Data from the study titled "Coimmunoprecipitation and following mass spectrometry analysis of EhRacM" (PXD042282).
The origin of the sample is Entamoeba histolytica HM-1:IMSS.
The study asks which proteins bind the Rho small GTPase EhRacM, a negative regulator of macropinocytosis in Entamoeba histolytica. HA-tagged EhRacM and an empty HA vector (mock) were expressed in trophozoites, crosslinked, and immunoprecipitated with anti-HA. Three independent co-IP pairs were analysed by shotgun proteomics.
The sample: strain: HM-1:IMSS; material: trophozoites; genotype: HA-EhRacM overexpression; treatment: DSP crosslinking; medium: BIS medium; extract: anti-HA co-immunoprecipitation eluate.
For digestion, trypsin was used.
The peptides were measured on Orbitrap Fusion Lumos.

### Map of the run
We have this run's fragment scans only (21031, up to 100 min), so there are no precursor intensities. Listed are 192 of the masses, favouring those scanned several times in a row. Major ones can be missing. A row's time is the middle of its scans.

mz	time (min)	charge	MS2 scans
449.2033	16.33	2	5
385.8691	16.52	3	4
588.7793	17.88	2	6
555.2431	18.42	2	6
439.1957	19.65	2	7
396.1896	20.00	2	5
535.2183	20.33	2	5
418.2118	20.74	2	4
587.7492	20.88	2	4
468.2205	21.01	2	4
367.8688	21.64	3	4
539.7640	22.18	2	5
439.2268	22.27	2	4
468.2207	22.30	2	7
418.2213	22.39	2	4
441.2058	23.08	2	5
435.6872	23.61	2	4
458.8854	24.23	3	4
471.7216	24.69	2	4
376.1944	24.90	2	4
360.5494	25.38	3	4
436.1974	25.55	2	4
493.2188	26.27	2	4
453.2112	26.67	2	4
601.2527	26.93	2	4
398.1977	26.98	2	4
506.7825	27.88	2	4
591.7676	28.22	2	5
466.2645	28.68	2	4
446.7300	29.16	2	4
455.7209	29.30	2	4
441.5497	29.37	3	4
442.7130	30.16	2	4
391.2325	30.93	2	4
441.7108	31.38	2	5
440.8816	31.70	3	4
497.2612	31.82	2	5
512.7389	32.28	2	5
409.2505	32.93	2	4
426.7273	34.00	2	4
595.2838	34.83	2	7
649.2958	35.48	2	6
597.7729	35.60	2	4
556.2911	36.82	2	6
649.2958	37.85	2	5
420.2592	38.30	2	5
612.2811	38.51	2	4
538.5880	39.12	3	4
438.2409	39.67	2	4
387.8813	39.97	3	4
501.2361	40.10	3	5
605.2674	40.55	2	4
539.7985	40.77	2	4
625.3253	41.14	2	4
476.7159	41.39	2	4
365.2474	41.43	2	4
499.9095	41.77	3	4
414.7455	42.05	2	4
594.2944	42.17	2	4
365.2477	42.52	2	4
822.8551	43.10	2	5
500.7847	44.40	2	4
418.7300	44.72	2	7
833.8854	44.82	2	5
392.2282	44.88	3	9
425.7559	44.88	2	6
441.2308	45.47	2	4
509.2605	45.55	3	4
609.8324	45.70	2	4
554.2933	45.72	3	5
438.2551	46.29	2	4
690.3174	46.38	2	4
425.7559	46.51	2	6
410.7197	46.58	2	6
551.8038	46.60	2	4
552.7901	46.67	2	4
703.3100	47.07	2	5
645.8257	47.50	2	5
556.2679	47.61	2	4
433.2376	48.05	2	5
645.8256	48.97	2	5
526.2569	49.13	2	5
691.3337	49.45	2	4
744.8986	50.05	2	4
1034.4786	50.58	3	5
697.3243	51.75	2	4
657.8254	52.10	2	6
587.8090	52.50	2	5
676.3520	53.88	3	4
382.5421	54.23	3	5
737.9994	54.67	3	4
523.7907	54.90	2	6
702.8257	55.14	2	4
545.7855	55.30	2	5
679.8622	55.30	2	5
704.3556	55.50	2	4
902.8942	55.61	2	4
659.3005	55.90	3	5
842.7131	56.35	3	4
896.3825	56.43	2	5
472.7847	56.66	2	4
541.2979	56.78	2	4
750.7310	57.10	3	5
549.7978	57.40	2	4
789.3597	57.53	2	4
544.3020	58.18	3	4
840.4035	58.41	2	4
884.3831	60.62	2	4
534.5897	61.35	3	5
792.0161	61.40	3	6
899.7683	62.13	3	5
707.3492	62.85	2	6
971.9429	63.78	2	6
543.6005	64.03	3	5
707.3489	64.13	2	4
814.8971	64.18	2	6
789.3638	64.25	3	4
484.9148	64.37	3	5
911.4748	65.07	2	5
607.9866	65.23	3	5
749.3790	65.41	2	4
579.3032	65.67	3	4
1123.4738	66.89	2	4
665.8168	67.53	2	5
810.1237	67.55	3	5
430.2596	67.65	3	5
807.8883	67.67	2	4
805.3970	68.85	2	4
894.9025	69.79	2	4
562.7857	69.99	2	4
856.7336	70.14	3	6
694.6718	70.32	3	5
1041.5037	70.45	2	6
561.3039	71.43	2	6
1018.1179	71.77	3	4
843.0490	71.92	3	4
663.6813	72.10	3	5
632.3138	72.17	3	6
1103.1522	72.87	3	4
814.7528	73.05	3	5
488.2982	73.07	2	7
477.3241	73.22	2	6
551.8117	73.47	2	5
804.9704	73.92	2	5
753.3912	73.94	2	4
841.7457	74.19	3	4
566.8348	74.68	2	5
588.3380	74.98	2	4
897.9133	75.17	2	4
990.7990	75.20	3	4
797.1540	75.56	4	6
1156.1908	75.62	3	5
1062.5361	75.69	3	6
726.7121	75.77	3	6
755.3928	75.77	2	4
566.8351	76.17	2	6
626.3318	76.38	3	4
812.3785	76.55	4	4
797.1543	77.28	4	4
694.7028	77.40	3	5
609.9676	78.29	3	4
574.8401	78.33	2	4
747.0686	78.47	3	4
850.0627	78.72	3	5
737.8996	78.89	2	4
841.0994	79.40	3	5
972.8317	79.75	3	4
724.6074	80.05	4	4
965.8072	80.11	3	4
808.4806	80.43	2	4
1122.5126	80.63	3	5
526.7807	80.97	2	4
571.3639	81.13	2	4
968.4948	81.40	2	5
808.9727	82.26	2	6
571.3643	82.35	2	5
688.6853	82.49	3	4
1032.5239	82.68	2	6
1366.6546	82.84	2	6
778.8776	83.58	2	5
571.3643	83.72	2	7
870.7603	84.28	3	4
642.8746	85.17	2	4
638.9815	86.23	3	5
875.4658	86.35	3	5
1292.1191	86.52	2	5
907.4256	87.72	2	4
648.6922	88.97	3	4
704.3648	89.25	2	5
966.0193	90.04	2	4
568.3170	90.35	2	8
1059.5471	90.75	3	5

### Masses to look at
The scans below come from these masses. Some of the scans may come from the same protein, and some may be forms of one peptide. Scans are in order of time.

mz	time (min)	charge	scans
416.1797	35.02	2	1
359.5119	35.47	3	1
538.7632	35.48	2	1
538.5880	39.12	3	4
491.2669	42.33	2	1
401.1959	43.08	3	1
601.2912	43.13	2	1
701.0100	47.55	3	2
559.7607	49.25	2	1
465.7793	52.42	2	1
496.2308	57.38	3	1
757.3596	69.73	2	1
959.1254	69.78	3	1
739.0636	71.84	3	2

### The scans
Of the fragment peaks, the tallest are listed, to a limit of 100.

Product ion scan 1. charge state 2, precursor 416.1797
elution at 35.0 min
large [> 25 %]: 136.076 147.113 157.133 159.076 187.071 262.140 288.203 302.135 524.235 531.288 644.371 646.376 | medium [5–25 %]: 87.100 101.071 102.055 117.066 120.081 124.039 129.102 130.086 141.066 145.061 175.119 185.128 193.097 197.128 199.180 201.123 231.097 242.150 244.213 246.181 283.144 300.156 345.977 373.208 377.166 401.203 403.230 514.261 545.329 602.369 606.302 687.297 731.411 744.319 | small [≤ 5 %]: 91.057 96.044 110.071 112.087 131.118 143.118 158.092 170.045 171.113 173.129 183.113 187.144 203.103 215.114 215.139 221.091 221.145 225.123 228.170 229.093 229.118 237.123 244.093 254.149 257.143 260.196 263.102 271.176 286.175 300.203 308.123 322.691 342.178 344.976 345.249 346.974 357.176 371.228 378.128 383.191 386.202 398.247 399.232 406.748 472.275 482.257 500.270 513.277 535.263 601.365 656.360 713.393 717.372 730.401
Proposed sequence: SGYFDDK
P(correct): 99%
Source protein: phosphoglycerate mutase (2,3-diphosphoglycerate-independent) (EHI_050940, C4LTW4)
Interpreted peaks:
- y1, 147.113
- y2, 262.140
- y3, 377.166
- y4, 524.235
- y5, 687.297
- y6, 744.319
- b2, 145.061
- b3, 308.123
- y1-H2O, 129.102
- y1-NH3, 130.086
- a2, 117.066
- F immonium, 120.081
- Y immonium, 136.076
Another precursor seems to contribute: GEIQDLR [z=2] - y1 175.119, b2 187.071, y2 288.203, b3 300.156, y3 403.230, y4 531.288, y5 644.371

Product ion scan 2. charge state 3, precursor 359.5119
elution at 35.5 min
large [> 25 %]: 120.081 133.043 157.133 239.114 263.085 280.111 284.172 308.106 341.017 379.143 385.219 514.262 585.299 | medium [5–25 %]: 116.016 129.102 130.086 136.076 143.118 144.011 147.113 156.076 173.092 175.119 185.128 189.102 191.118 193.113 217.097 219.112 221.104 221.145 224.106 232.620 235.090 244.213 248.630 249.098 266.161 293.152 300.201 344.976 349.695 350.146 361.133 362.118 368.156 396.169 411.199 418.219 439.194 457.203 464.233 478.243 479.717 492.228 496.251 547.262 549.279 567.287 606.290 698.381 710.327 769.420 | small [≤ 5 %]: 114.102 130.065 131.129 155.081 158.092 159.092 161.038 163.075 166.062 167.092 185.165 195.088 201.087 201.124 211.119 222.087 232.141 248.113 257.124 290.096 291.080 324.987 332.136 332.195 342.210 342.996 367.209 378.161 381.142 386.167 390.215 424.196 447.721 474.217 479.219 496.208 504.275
Proposed sequence: C(+57.02)FAIAETHK
P(correct): 99%
Source protein: phosphoglycerate mutase (2,3-diphosphoglycerate-independent) (EHI_050940, C4LTW4)
Interpreted peaks:
- y1, 147.113
- y2, 284.172
- y3, 385.219
- y3²⁺, 193.113
- y4, 514.262
- y5, 585.299
- y5²⁺, 293.152
- y6, 698.381
- y6²⁺, 349.695
- y7, 769.420
- b2, 308.106
- b3, 379.143
- b4, 492.228
- y1-H2O, 129.102
- y1-NH3, 130.086
- y2-H2O, 266.161
- y3-H2O, 367.209
- y4-H2O, 496.251
- y4-H2O²⁺, 248.630
- y5-H2O, 567.287
- b2-H2O, 290.096
- b3-H2O, 361.133
- b4-H2O, 474.217
- a1, 133.043
- a2, 280.111
- a4, 464.233
- int. AI-CO, 157.133
- int. AE-CO, 173.092
- int. AI, 185.128
- int. FA-CO, 191.118
- int. AE, 201.087
- int. TH-CO, 211.119
- int. FA, 219.112
- int. TH-H2O, 221.104
- int. TH, 239.114
- int. FAI, 332.195
- int. ETH-H2O, 350.146
- int. ETH, 368.156
- int. AETH, 439.194
- F immonium, 120.081

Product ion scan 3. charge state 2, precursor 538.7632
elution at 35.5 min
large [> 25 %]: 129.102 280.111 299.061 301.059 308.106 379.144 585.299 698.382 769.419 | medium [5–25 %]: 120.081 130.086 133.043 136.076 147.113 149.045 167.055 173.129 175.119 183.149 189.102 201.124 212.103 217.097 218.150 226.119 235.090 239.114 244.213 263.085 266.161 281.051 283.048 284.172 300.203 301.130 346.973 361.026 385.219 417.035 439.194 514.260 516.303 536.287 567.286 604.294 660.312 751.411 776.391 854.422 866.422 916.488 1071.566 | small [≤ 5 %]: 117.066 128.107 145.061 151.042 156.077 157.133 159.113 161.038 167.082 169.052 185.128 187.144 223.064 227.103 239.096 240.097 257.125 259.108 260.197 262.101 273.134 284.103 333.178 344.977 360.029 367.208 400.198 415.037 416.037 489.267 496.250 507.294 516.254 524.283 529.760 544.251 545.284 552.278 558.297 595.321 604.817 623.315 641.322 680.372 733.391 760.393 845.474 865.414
The same neutral mass as scan 2, in a different charge state and at about the same time. Shared peaks include that scan's b3, y1, y2, y3, y4, y5, y6 and y7.
Proposed sequence: C(+57.02)FAIAETHK
P(correct): 99%
Source protein: phosphoglycerate mutase (2,3-diphosphoglycerate-independent) (EHI_050940, C4LTW4)
Interpreted peaks:
- y1, 147.113
- y2, 284.172
- y3, 385.219
- y4, 514.260
- y5, 585.299
- y6, 698.382
- y7, 769.419
- y8, 916.488
- b2, 308.106
- b3, 379.144
- y1-H2O, 129.102
- y1-NH3, 130.086
- y2-H2O, 266.161
- y3-H2O, 367.208
- y4-H2O, 496.250
- y5-H2O, 567.286
- y6-H2O, 680.372
- y7-H2O, 751.411
- a1, 133.043
- a2, 280.111
- parent-H2O²⁺, 529.760
- int. AI-CO, 157.133
- int. AI, 185.128
- int. TH, 239.114
- int. AETH, 439.194
- F immonium, 120.081
Another precursor seems to contribute: GSVYHPEIKDGVDAK [z=3] - b2 145.061, y2 218.150, y3 333.178, y5 489.267, b5 544.251, y6 604.294, y8 845.474, y10 1071.566

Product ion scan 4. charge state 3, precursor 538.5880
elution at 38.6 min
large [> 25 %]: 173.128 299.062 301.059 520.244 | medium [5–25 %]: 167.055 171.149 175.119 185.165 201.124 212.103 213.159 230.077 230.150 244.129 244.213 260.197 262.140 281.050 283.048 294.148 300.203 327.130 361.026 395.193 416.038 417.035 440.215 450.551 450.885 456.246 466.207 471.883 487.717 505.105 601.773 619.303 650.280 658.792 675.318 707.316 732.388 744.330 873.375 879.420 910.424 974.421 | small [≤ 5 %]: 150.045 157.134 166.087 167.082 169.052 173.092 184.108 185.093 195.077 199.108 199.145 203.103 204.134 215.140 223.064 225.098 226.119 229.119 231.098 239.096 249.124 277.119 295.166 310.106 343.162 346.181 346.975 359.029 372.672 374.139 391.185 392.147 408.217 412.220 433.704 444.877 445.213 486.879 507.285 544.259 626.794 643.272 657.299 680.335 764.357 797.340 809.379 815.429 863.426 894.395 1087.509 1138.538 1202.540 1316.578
Proposed sequence: SLPNDLTESHPEM(+15.99)K
P(correct): 99%
Source protein: phosphoglycerate mutase (2,3-diphosphoglycerate-independent) (EHI_050940, C4LTW4)
Interpreted peaks:
- y2, 294.148
- y3²⁺, 212.103
- y4, 520.244
- y5, 657.299
- y6, 744.330
- y6²⁺, 372.672
- y7, 873.375
- y8, 974.421
- y8²⁺, 487.717
- y9, 1087.509
- y9²⁺, 544.259
- y10, 1202.540
- y10²⁺, 601.773
- y11, 1316.578
- y11²⁺, 658.792
- y12²⁺, 707.316
- y12³⁺, 471.883
- b2, 201.124
- b4, 412.220
- y2-CH4SO, 230.150
- y2-NH3, 277.119
- y4-CH4SO, 456.246
- y6-CH4SO, 680.335
- y7-CH4SO, 809.379
- y8-CH4SO, 910.424
- y10-CH4SO, 1138.538
- y11-CH4SO²⁺, 626.794
- y11-NH3²⁺, 650.280
- y12-CH4SO²⁺, 675.318
- b4-NH3, 395.193
- a2, 173.128
- int. PND, 327.130
- int. NDL, 343.162
- int. PEM(+15.99), 374.139
- int. LPND, 440.215
Another precursor seems to contribute: VVM(+15.99)IGDSGVGK [z=2] - b2 199.145, y2 204.134, b3 346.181, y7 619.303, y8 732.388, y9 879.420

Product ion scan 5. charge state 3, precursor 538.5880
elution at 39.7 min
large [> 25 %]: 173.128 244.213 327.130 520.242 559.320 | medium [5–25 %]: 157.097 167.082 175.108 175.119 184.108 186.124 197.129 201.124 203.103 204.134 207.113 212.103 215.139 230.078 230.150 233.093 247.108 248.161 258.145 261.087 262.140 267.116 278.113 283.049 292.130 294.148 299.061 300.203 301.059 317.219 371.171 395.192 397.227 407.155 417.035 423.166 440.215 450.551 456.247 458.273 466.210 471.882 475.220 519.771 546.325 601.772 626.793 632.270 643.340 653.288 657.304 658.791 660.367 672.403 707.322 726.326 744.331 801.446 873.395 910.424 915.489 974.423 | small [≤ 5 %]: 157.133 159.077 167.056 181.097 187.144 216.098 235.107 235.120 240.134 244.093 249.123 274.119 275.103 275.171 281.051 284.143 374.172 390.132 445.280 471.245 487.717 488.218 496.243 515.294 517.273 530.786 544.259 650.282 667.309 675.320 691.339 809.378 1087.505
Same precursor as scan 4. Shared peaks include that scan's y8, y8²⁺, y9, y9²⁺, y10²⁺, y11²⁺, y12²⁺ and y12³⁺.
Proposed sequence: SLPNDLTESHPEM(+15.99)K
P(correct): 99%
Source protein: phosphoglycerate mutase (2,3-diphosphoglycerate-independent) (EHI_050940, C4LTW4)
Interpreted peaks:
- y2, 294.148
- y3²⁺, 212.103
- y4, 520.242
- y5, 657.304
- y6, 744.331
- y8, 974.423
- y8²⁺, 487.717
- y9, 1087.505
- y9²⁺, 544.259
- y10²⁺, 601.772
- y11²⁺, 658.791
- y12²⁺, 707.322
- y12³⁺, 471.882
- b2, 201.124
- y2-CH4SO, 230.150
- y4-CH4SO, 456.247
- y6-H2O, 726.326
- y7-CH4SO, 809.378
- y8-CH4SO, 910.424
- y11-CH4SO²⁺, 626.793
- y11-NH3²⁺, 650.282
- y12-CH4SO²⁺, 675.320
- b4-NH3, 395.192
- a2, 173.128
- int. PND, 327.130
- int. LPND, 440.215
- y8²⁺ 13C, 488.218

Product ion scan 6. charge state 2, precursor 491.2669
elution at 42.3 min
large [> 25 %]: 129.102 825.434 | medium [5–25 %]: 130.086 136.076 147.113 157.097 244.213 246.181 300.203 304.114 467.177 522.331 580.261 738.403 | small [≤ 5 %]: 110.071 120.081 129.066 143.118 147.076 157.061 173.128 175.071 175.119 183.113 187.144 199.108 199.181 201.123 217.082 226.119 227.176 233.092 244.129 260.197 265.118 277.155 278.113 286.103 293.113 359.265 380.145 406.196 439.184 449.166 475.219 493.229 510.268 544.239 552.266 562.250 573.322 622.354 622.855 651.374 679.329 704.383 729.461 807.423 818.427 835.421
Proposed sequence: GVSSEYLVK
P(correct): 99%
Source protein: phosphoglycerate mutase (2,3-diphosphoglycerate-independent) (EHI_050940, C4LTW4)
Interpreted peaks:
- y1, 147.113
- y2, 246.181
- y3, 359.265
- y4, 522.331
- y5, 651.374
- y6, 738.403
- y7, 825.434
- b2, 157.097
- b3, 244.129
- b8, 835.421
- y1-NH3, 130.086
- y7-H2O, 807.423
- b3-H2O, 226.119
- a2, 129.102
- int. SS-CO, 147.076
- int. SS-H2O, 157.061
- int. SS, 175.071
- int. SE, 217.082
- int. EY-CO, 265.118
- int. YL, 277.155
- int. SSE-H2O, 286.103
- int. EY, 293.113
- int. SSE, 304.114
- int. SEY, 380.145
- int. EYL, 406.196
- int. SSEY, 467.177
- int. SEYL, 493.229
- Y immonium, 136.076

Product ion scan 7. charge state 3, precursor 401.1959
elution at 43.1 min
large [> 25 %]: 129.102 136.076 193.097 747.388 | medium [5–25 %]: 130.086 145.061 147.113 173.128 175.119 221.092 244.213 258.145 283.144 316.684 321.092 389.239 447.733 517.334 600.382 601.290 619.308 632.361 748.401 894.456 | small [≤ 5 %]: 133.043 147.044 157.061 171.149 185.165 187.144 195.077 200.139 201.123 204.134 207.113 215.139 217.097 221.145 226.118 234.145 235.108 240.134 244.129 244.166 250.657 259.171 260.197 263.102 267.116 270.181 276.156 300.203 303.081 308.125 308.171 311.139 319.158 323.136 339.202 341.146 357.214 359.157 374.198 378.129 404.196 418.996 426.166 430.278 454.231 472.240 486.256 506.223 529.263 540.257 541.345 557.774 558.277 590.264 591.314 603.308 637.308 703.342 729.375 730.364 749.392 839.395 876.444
Relative to scan 1, the neutral mass is about 370.22 Da heavier. Recurring here: that scan's b2, b3 and y1. Shifted by that mass: scan 1's y2 to 632.361 (y5 here), y3 to 747.388 (y6 here), y4 to 894.456 (y7 here).
Proposed sequence: SGYFDDKLEK
P(correct): 99%
Source protein: phosphoglycerate mutase (2,3-diphosphoglycerate-independent) (EHI_050940, C4LTW4)
Interpreted peaks:
- y1, 147.113
- y2, 276.156
- y3, 389.239
- y4, 517.334
- y4²⁺, 259.171
- y5, 632.361
- y5²⁺, 316.684
- y6, 747.388
- y6²⁺, 374.198
- y7, 894.456
- y7²⁺, 447.733
- y8²⁺, 529.263
- y9²⁺, 557.774
- b2, 145.061
- b3, 308.125
- y1-H2O, 129.102
- y1-NH3, 130.086
- y2-H2O, 258.145
- y4-NH3²⁺, 250.657
- y5-NH3²⁺, 308.171
- y6-H2O, 729.375
- y6-NH3, 730.364
- y7-H2O, 876.444
- parent²⁺, 601.290
- int. GY-CO, 193.097
- int. GY, 221.092
- int. FD-CO, 235.108
- int. DK, 244.129
- int. FD, 263.102
- int. YF-CO, 283.144
- int. YF, 311.139
- int. DKL, 357.214
- int. DDK, 359.157
- int. FDD, 378.129
- int. YFD, 426.166
- int. DDKL, 472.240
- int. DKLE, 486.256
- int. FDDK, 506.223
- Y immonium, 136.076
- y9²⁺ 13C, 558.277

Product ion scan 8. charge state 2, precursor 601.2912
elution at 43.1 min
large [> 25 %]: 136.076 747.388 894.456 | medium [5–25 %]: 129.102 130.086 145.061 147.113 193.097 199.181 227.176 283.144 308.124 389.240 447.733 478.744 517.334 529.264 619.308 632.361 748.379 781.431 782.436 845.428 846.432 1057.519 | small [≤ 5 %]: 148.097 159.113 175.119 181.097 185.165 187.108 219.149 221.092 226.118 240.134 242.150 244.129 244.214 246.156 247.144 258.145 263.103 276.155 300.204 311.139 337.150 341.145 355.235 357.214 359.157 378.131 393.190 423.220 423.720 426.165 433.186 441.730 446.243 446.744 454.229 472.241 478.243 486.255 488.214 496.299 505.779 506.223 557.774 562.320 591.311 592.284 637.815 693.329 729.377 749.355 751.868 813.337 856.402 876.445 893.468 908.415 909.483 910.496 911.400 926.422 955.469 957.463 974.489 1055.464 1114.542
The same neutral mass as scan 7, in a different charge state and at about the same time. The peaks in common include scan 7's y3, y4, y5, y6, y7, y7²⁺, y8²⁺ and y9²⁺.
Proposed sequence: SGYFDDKLEK
P(correct): 99%
Source protein: phosphoglycerate mutase (2,3-diphosphoglycerate-independent) (EHI_050940, C4LTW4)
Interpreted peaks:
- y1, 147.113
- y2, 276.155
- y3, 389.240
- y4, 517.334
- y5, 632.361
- y6, 747.388
- y7, 894.456
- y7²⁺, 447.733
- y8, 1057.519
- y8²⁺, 529.264
- y9, 1114.542
- y9²⁺, 557.774
- b2, 145.061
- b3, 308.124
- b7, 813.337
- b8, 926.422
- b9, 1055.464
- y1-H2O, 129.102
- y1-NH3, 130.086
- y2-H2O, 258.145
- y6-H2O, 729.377
- y7-H2O, 876.445
- b8-H2O, 908.415
- parent-H2O²⁺, 592.284
- int. GY-CO, 193.097
- int. GY, 221.092
- int. DK, 244.129
- int. FD, 263.103
- int. YF-CO, 283.144
- int. YF, 311.139
- int. DKL, 357.214
- int. DDK, 359.157
- int. FDD, 378.131
- int. YFD, 426.165
- int. DDKL, 472.241
- int. DKLE, 486.255
- int. FDDK, 506.223
- Y immonium, 136.076
Another precursor seems to contribute: LIQPQNIM(+15.99)AR [z=2] - y1 175.119, b2 227.176, y2 246.156, b3 355.235, y3 393.190, y6 748.379, y7 845.428

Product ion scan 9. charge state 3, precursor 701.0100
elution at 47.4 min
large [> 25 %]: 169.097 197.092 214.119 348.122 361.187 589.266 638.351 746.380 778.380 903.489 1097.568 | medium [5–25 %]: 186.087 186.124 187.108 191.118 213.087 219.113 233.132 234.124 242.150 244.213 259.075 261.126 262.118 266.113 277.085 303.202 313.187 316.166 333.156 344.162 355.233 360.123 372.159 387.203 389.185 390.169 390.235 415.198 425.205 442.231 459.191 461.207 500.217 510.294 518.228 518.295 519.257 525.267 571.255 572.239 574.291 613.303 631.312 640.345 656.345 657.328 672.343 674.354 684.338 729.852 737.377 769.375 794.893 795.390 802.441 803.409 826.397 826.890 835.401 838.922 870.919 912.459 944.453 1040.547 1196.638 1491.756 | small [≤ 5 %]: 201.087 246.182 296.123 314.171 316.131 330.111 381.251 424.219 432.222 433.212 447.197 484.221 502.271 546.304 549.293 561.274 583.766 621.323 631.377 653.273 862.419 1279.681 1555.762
Proposed sequence: VNFANPDM(+15.99)VGHTGNIQSGVK
P(correct): 99%
Source protein: phosphoglycerate mutase (2,3-diphosphoglycerate-independent) (EHI_050940, C4LTW4)
Interpreted peaks:
- y2, 246.182
- y3, 303.202
- y4, 390.235
- y5, 518.295
- y6, 631.377
- y8, 802.441
- y9, 903.489
- y10, 1040.547
- y11, 1097.568
- y11²⁺, 549.293
- y12, 1196.638
- y13²⁺, 672.343
- y14²⁺, 729.852
- y15, 1555.762
- y15²⁺, 778.380
- y16²⁺, 835.401
- y17²⁺, 870.919
- y18²⁺, 944.453
- b2, 214.119
- b3, 361.187
- b4, 432.222
- y4-NH3²⁺, 187.108
- y13-CH4SO, 1279.681
- y13-CH4SO²⁺, 640.345
- y15-CH4SO, 1491.756
- y15-CH4SO²⁺, 746.380
- y15-H2O²⁺, 769.375
- y16-H2O²⁺, 826.397
- y16-NH3²⁺, 826.890
- y17-CH4SO²⁺, 838.922
- y18-CH4SO²⁺, 912.459
- b2-NH3, 197.092
- b3-NH3, 344.162
- b4-NH3, 415.198
- a2, 186.124
- int. AN, 186.087
- int. FA-CO, 191.118
- int. PD, 213.087
- int. FA, 219.113
- int. NF-CO, 234.124
- int. IQ, 242.150
- int. NF, 262.118
- int. NFA, 333.156
- int. PDM(+15.99), 360.123
- int. NFAN, 447.197
- int. PDM(+15.99)V, 459.191
- int. PDM(+15.99)VGH, 653.273

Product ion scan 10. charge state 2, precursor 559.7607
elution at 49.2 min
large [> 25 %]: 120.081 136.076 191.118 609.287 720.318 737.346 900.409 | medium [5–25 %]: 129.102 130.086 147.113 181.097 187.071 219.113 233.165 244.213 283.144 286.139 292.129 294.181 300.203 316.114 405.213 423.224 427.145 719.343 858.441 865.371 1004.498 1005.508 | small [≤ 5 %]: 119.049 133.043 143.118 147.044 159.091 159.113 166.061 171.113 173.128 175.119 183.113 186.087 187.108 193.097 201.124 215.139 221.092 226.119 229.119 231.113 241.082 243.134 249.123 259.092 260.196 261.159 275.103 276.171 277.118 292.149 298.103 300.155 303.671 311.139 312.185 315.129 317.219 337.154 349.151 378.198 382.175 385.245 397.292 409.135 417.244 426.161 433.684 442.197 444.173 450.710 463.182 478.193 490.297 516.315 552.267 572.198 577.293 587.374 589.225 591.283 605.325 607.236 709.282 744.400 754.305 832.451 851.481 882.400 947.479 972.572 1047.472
Proposed sequence: AFYQGEEFK
P(correct): 99%
Source protein: phosphoglycerate mutase (2,3-diphosphoglycerate-independent) (EHI_050940, C4LTW4)
Interpreted peaks:
- y1, 147.113
- y2, 294.181
- y3, 423.224
- y4, 552.267
- y5, 609.287
- y6, 737.346
- y7, 900.409
- y7²⁺, 450.710
- y8, 1047.472
- b2, 219.113
- b3, 382.175
- y1-H2O, 129.102
- y1-NH3, 130.086
- y2-H2O, 276.171
- y3-H2O, 405.213
- y5-H2O, 591.283
- y6-H2O, 719.343
- y6-NH3, 720.318
- y7-H2O, 882.400
- y7-NH3²⁺, 442.197
- a2, 191.118
- int. QG, 186.087
- int. GE, 187.071
- int. EE-H2O, 241.082
- int. EF-CO, 249.123
- int. EE, 259.092
- int. EF, 277.118
- int. FY-CO, 283.144
- int. YQ, 292.129
- int. GEE-H2O, 298.103
- int. FY, 311.139
- int. QGE, 315.129
- int. GEE, 316.114
- int. YQG, 349.151
- int. QGEE, 444.173
- int. GEEF, 463.182
- int. YQGE, 478.193
- F immonium, 120.081
- Y immonium, 136.076
Another precursor seems to contribute: LGDLNDTLTR [z=2] - b2 171.113, y1 175.119, b3 286.139, y4 490.297, y5 605.325, y7 832.451, y8 947.479, y9 1004.498

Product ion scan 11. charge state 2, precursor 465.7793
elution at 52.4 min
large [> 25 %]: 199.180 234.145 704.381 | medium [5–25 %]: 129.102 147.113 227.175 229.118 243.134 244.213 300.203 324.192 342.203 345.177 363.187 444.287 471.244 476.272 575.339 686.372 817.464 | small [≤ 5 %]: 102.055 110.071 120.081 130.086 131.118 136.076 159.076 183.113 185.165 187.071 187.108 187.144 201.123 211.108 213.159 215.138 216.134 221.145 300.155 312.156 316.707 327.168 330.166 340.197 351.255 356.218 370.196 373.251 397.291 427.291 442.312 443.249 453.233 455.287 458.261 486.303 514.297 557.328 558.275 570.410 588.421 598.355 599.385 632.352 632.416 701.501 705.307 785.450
Proposed sequence: LIEVLESK
P(correct): 99%
Source protein: phosphoglycerate mutase (2,3-diphosphoglycerate-independent) (EHI_050940, C4LTW4)
Interpreted peaks:
- y1, 147.113
- y2, 234.145
- y3, 363.187
- y4, 476.272
- y5, 575.339
- y6, 704.381
- y7, 817.464
- b2, 227.175
- b3, 356.218
- b4, 455.287
- y1-H2O, 129.102
- y1-NH3, 130.086
- y2-H2O, 216.134
- y3-H2O, 345.177
- y4-H2O, 458.261
- y5-H2O, 557.328
- y6-H2O, 686.372
- a2, 199.180
- a4, 427.291
- int. VL-CO, 185.165
- int. EV-CO, 201.123
- int. EV-H2O, 211.108
- int. VL, 213.159
- int. IE-CO, 215.138
- int. EV, 229.118
- int. IE, 243.134
- int. LES-H2O, 312.156
- int. IEV-H2O, 324.192
- int. LES, 330.166
- int. IEV, 342.203
- int. EVLE, 471.244
- E immonium, 102.055

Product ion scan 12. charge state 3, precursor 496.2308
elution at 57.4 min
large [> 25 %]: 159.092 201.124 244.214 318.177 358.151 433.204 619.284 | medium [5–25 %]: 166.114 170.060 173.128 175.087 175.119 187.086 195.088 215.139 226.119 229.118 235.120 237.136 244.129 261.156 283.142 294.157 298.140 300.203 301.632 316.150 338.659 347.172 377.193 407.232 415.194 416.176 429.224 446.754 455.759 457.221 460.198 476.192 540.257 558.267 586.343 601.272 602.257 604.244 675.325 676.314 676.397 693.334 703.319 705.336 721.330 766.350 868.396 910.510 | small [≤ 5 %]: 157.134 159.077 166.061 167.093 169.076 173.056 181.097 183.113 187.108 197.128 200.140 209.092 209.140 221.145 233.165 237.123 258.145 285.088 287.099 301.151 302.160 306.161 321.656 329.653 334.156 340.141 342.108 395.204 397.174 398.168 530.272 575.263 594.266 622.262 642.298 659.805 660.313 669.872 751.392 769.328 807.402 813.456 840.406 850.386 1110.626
Proposed sequence: YGHVTYFWN(+0.98)GNK
P(correct): 99%
Source protein: phosphoglycerate mutase (2,3-diphosphoglycerate-independent) (EHI_050940, C4LTW4)
Interpreted peaks:
- y2, 261.156
- y3, 318.177
- y4, 433.204
- y5, 619.284
- y6, 766.350
- b3, 358.151
- b4, 457.221
- b5, 558.267
- b6, 721.330
- b7, 868.396
- y2-NH3, 244.129
- y3-NH3, 301.151
- y4-H2O, 415.194
- y4-NH3, 416.176
- y5-NH3, 602.257
- y5-NH3²⁺, 301.632
- b3-H2O, 340.141
- b5-H2O, 540.257
- b6-H2O, 703.319
- b7-H2O, 850.386
- a4, 429.224
- a5, 530.272
- a6, 693.334
- a7, 840.406
- int. GH-CO, 167.093
- int. N(+0.98)G, 173.056
- int. VT-CO, 173.128
- int. VT-H2O, 183.113
- int. GH, 195.088
- int. VT, 201.124
- int. HV-CO, 209.140
- int. HV, 237.136
- int. N(+0.98)GN, 287.099
- int. GHV, 294.157
- int. FW-CO, 306.161
- int. FW, 334.156
- int. GHVT, 395.204
- W immonium, 159.092

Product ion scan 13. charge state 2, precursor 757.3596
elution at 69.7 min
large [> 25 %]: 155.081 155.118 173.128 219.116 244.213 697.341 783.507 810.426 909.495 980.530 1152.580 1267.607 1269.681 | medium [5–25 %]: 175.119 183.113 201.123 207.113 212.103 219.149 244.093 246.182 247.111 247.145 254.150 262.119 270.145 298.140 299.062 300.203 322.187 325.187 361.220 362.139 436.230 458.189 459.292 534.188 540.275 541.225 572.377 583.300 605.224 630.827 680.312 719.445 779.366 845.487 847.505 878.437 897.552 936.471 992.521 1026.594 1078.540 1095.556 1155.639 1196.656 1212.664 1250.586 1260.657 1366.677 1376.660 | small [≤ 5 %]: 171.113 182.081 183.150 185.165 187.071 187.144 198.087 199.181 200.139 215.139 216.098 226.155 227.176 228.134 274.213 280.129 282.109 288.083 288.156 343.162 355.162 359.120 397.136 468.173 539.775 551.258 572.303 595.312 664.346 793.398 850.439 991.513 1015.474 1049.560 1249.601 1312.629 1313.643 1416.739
Proposed sequence: M(+15.99)VDGDAVINFNFR
P(correct): 99%
Source protein: phosphoglycerate mutase (2,3-diphosphoglycerate-independent) (EHI_050940, C4LTW4)
Interpreted peaks:
- y1, 175.119
- y2, 322.187
- y3, 436.230
- y4, 583.300
- y5, 697.341
- y6, 810.426
- y7, 909.495
- y8, 980.530
- y9, 1095.556
- y10, 1152.580
- y11, 1267.607
- y12, 1366.677
- b2, 247.111
- b3, 362.139
- b5, 534.188
- b6, 605.224
- y5-NH3, 680.312
- y6-NH3, 793.398
- y9-NH3, 1078.540
- y9-NH3²⁺, 539.775
- y11-H2O, 1249.601
- y11-NH3, 1250.586
- b2-CH4SO, 183.113
- b3-CH4SO, 298.140
- b4-CH4SO, 355.162
- b6-CH4SO, 541.225
- a2, 219.116
- int. AV, 171.113
- int. DA, 187.071
- int. IN-CO, 200.139
- int. IN, 228.134
- int. GDA, 244.093
- int. NF, 262.119
- int. DGD, 288.083
- int. GDAV, 343.162
- int. DGDA, 359.120
- y9-NH3²⁺ 13C, 540.275

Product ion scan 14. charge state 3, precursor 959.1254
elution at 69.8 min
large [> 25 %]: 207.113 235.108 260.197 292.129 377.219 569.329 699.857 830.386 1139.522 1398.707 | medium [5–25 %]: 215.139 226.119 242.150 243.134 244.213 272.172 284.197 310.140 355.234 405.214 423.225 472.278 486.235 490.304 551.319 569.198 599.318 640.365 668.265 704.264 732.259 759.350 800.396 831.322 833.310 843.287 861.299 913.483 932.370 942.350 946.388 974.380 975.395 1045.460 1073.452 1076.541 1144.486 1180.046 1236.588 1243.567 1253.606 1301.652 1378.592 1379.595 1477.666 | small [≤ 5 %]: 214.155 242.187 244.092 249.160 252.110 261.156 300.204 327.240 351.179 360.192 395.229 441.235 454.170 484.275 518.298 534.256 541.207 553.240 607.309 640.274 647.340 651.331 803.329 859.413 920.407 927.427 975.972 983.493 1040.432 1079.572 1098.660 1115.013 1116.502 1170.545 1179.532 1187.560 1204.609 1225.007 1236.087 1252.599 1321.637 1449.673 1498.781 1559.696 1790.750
Proposed sequence: YAGLLEYDSDNHVPPQYLC(+57.02)APPDIK
P(correct): 99%
Source protein: phosphoglycerate mutase (2,3-diphosphoglycerate-independent) (EHI_050940, C4LTW4)
Interpreted peaks:
- y2, 260.197
- y4, 472.278
- y5, 569.329
- y6, 640.365
- y7, 800.396
- y8, 913.483
- y9, 1076.541
- y10, 1204.609
- y11, 1301.652
- y11²⁺, 651.331
- y12, 1398.707
- y12²⁺, 699.857
- y17²⁺, 975.972
- y19²⁺, 1115.013
- y20²⁺, 1179.532
- y21²⁺, 1236.087
- b2, 235.108
- b3, 292.129
- b4, 405.214
- b5, 518.298
- b6, 647.340
- b12, 1378.592
- b13, 1477.666
- y2-H2O, 242.187
- y5-H2O, 551.319
- y20-H2O²⁺, 1170.545
- a2, 207.113
- a4, 377.219
- a5, 490.304
- a13, 1449.673
- int. LE-CO, 215.139
- int. PQ, 226.119
- int. AGL, 242.150
- int. LE, 243.134
- int. NH, 252.110
- int. GLL, 284.197
- int. PPD, 310.140
- int. NHV, 351.179
- int. AGLL, 355.234
- int. PPDI, 423.225
- int. SDNH, 454.170
- int. PPQY, 486.235
- int. PPQYL, 599.318
- int. PPQYLC(+57.02), 759.350
- y21²⁺ 13C, 1236.588
- b12 13C, 1379.595

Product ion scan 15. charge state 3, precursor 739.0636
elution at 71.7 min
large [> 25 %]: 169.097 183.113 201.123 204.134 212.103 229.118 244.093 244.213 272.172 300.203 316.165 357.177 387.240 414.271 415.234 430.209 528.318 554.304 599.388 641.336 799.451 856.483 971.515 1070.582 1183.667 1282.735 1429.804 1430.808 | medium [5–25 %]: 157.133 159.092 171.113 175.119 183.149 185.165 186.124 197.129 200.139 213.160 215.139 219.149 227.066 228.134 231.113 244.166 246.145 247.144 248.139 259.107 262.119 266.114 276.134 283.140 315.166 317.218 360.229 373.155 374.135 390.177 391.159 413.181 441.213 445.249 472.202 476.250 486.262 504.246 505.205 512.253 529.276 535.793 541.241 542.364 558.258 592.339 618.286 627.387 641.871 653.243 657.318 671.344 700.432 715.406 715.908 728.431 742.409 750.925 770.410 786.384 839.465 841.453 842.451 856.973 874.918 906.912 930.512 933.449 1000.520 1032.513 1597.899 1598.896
Proposed sequence: LDQFNPAFVIVDQEGKPIGK
P(correct): 99%
Source protein: phosphoglycerate mutase (2,3-diphosphoglycerate-independent) (EHI_050940, C4LTW4)
Interpreted peaks:
- y2, 204.134
- y3, 317.218
- y4, 414.271
- y5, 542.364
- y6, 599.388
- y7, 728.431
- y8, 856.483
- y9, 971.515
- y9²⁺, 486.262
- y10, 1070.582
- y10²⁺, 535.793
- y11, 1183.667
- y11²⁺, 592.339
- y12, 1282.735
- y12²⁺, 641.871
- y13, 1429.804
- y13²⁺, 715.406
- y14²⁺, 750.925
- y15, 1597.899
- y15²⁺, 799.451
- b2, 229.118
- b3, 357.177
- b4, 504.246
- b5, 618.286
- b7, 786.384
- b8, 933.449
- b9, 1032.513
- y2-H2O, 186.124
- y8-NH3, 839.465
- y14-NH3²⁺, 742.409
- a2, 201.123
- a4, 476.250
- int. PA, 169.097
- int. IG, 171.113
- int. VI-CO, 185.165
- int. NP, 212.103
- int. VI, 213.160
- int. FV-CO, 219.149
- int. DQ, 244.093
- int. FV, 247.144
- int. QF-CO, 248.139
- int. FN, 262.119
- int. QF, 276.134
- int. NPA, 283.140
- int. EGK, 315.166
- int. PAF, 316.165
- int. FVI, 360.229
- int. QFN, 390.177
- int. DQF, 391.159
- int. PAFV, 415.234
- int. FNPA, 430.209
- int. VDQE, 472.202
- int. DQFN, 505.205
- int. PAFVI, 528.318
- int. PAFVIV, 627.387
- y13²⁺ 13C, 715.908
- y13 13C, 1430.808
- y15 13C, 1598.896

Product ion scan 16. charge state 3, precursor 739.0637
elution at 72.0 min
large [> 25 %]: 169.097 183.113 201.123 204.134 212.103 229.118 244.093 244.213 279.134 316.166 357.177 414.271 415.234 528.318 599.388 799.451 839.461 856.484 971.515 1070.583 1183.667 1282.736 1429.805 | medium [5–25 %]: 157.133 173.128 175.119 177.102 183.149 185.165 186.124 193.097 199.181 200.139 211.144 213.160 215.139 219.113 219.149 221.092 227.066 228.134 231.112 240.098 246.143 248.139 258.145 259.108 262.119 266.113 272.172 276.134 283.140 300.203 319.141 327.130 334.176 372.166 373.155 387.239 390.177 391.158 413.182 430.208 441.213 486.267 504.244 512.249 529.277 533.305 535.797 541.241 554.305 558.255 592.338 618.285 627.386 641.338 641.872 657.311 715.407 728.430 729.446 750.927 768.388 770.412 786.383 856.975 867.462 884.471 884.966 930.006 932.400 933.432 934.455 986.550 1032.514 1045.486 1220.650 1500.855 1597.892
The same precursor as scan 15 and at about the same time. Recurring here: scan 15's y11²⁺, y12, y12²⁺, y13, y13²⁺, y14²⁺, y15 and y15²⁺.
Proposed sequence: LDQFNPAFVIVDQEGKPIGK
P(correct): 99%
Source protein: phosphoglycerate mutase (2,3-diphosphoglycerate-independent) (EHI_050940, C4LTW4)
Interpreted peaks:
- y2, 204.134
- y4, 414.271
- y6, 599.388
- y7, 728.430
- y8, 856.484
- y9, 971.515
- y9²⁺, 486.267
- y10, 1070.583
- y10²⁺, 535.797
- y11, 1183.667
- y11²⁺, 592.338
- y12, 1282.736
- y12²⁺, 641.872
- y13, 1429.805
- y13²⁺, 715.407
- y14, 1500.855
- y14²⁺, 750.927
- y15, 1597.892
- y15²⁺, 799.451
- y17²⁺, 930.006
- b2, 229.118
- b3, 357.177
- b4, 504.244
- b5, 618.285
- b7, 786.383
- b9, 1032.514
- y2-H2O, 186.124
- y8-NH3, 839.461
- a2, 201.123
- int. PA, 169.097
- int. PI-CO, 183.149
- int. VI-CO, 185.165
- int. PI, 211.144
- int. NP, 212.103
- int. VI, 213.160
- int. AF, 219.113
- int. DQ, 244.093
- int. QF-CO, 248.139
- int. FN, 262.119
- int. QF, 276.134
- int. NPA, 283.140
- int. PAF, 316.166
- int. QFN, 390.177
- int. DQF, 391.158
- int. PAFV, 415.234
- int. FNPA, 430.208
- int. PAFVI, 528.318
- int. PAFVIV, 627.386

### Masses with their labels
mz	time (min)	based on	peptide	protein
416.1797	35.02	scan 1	SGYFDDK	phosphoglycerate mutase (2,3-diphosphoglycerate-independent) (C4LTW4)
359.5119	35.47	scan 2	C(+57.02)FAIAETHK	phosphoglycerate mutase (2,3-diphosphoglycerate-independent) (C4LTW4)
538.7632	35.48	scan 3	C(+57.02)FAIAETHK	phosphoglycerate mutase (2,3-diphosphoglycerate-independent) (C4LTW4)
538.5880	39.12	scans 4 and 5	SLPNDLTESHPEM(+15.99)K	phosphoglycerate mutase (2,3-diphosphoglycerate-independent) (C4LTW4)
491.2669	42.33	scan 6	GVSSEYLVK	phosphoglycerate mutase (2,3-diphosphoglycerate-independent) (C4LTW4)
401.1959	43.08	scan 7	SGYFDDKLEK	phosphoglycerate mutase (2,3-diphosphoglycerate-independent) (C4LTW4)
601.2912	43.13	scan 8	SGYFDDKLEK	phosphoglycerate mutase (2,3-diphosphoglycerate-independent) (C4LTW4)
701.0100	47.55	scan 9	VNFANPDM(+15.99)VGHTGNIQSGVK	phosphoglycerate mutase (2,3-diphosphoglycerate-independent) (C4LTW4)
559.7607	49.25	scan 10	AFYQGEEFK	phosphoglycerate mutase (2,3-diphosphoglycerate-independent) (C4LTW4)
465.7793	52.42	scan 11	LIEVLESK	phosphoglycerate mutase (2,3-diphosphoglycerate-independent) (C4LTW4)
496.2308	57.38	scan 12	YGHVTYFWN(+0.98)GNK	phosphoglycerate mutase (2,3-diphosphoglycerate-independent) (C4LTW4)
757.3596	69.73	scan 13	M(+15.99)VDGDAVINFNFR	phosphoglycerate mutase (2,3-diphosphoglycerate-independent) (C4LTW4)
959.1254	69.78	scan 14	YAGLLEYDSDNHVPPQYLC(+57.02)APPDIK	phosphoglycerate mutase (2,3-diphosphoglycerate-independent) (C4LTW4)
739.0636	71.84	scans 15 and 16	LDQFNPAFVIVDQEGKPIGK	phosphoglycerate mutase (2,3-diphosphoglycerate-independent) (C4LTW4)

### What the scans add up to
- Scans 1, 2, 3, 4, 5, 6, 7, 8, 9, 10, 11, 12, 13, 14, 15 and 16: 12 peptides of phosphoglycerate mutase (2,3-diphosphoglycerate-independent) (EHI_050940, C4LTW4). These scans cover residues 263-295, 305-313, 325-358, 363-393, 399-412, 420-427 and 434-453 of its 555 residues.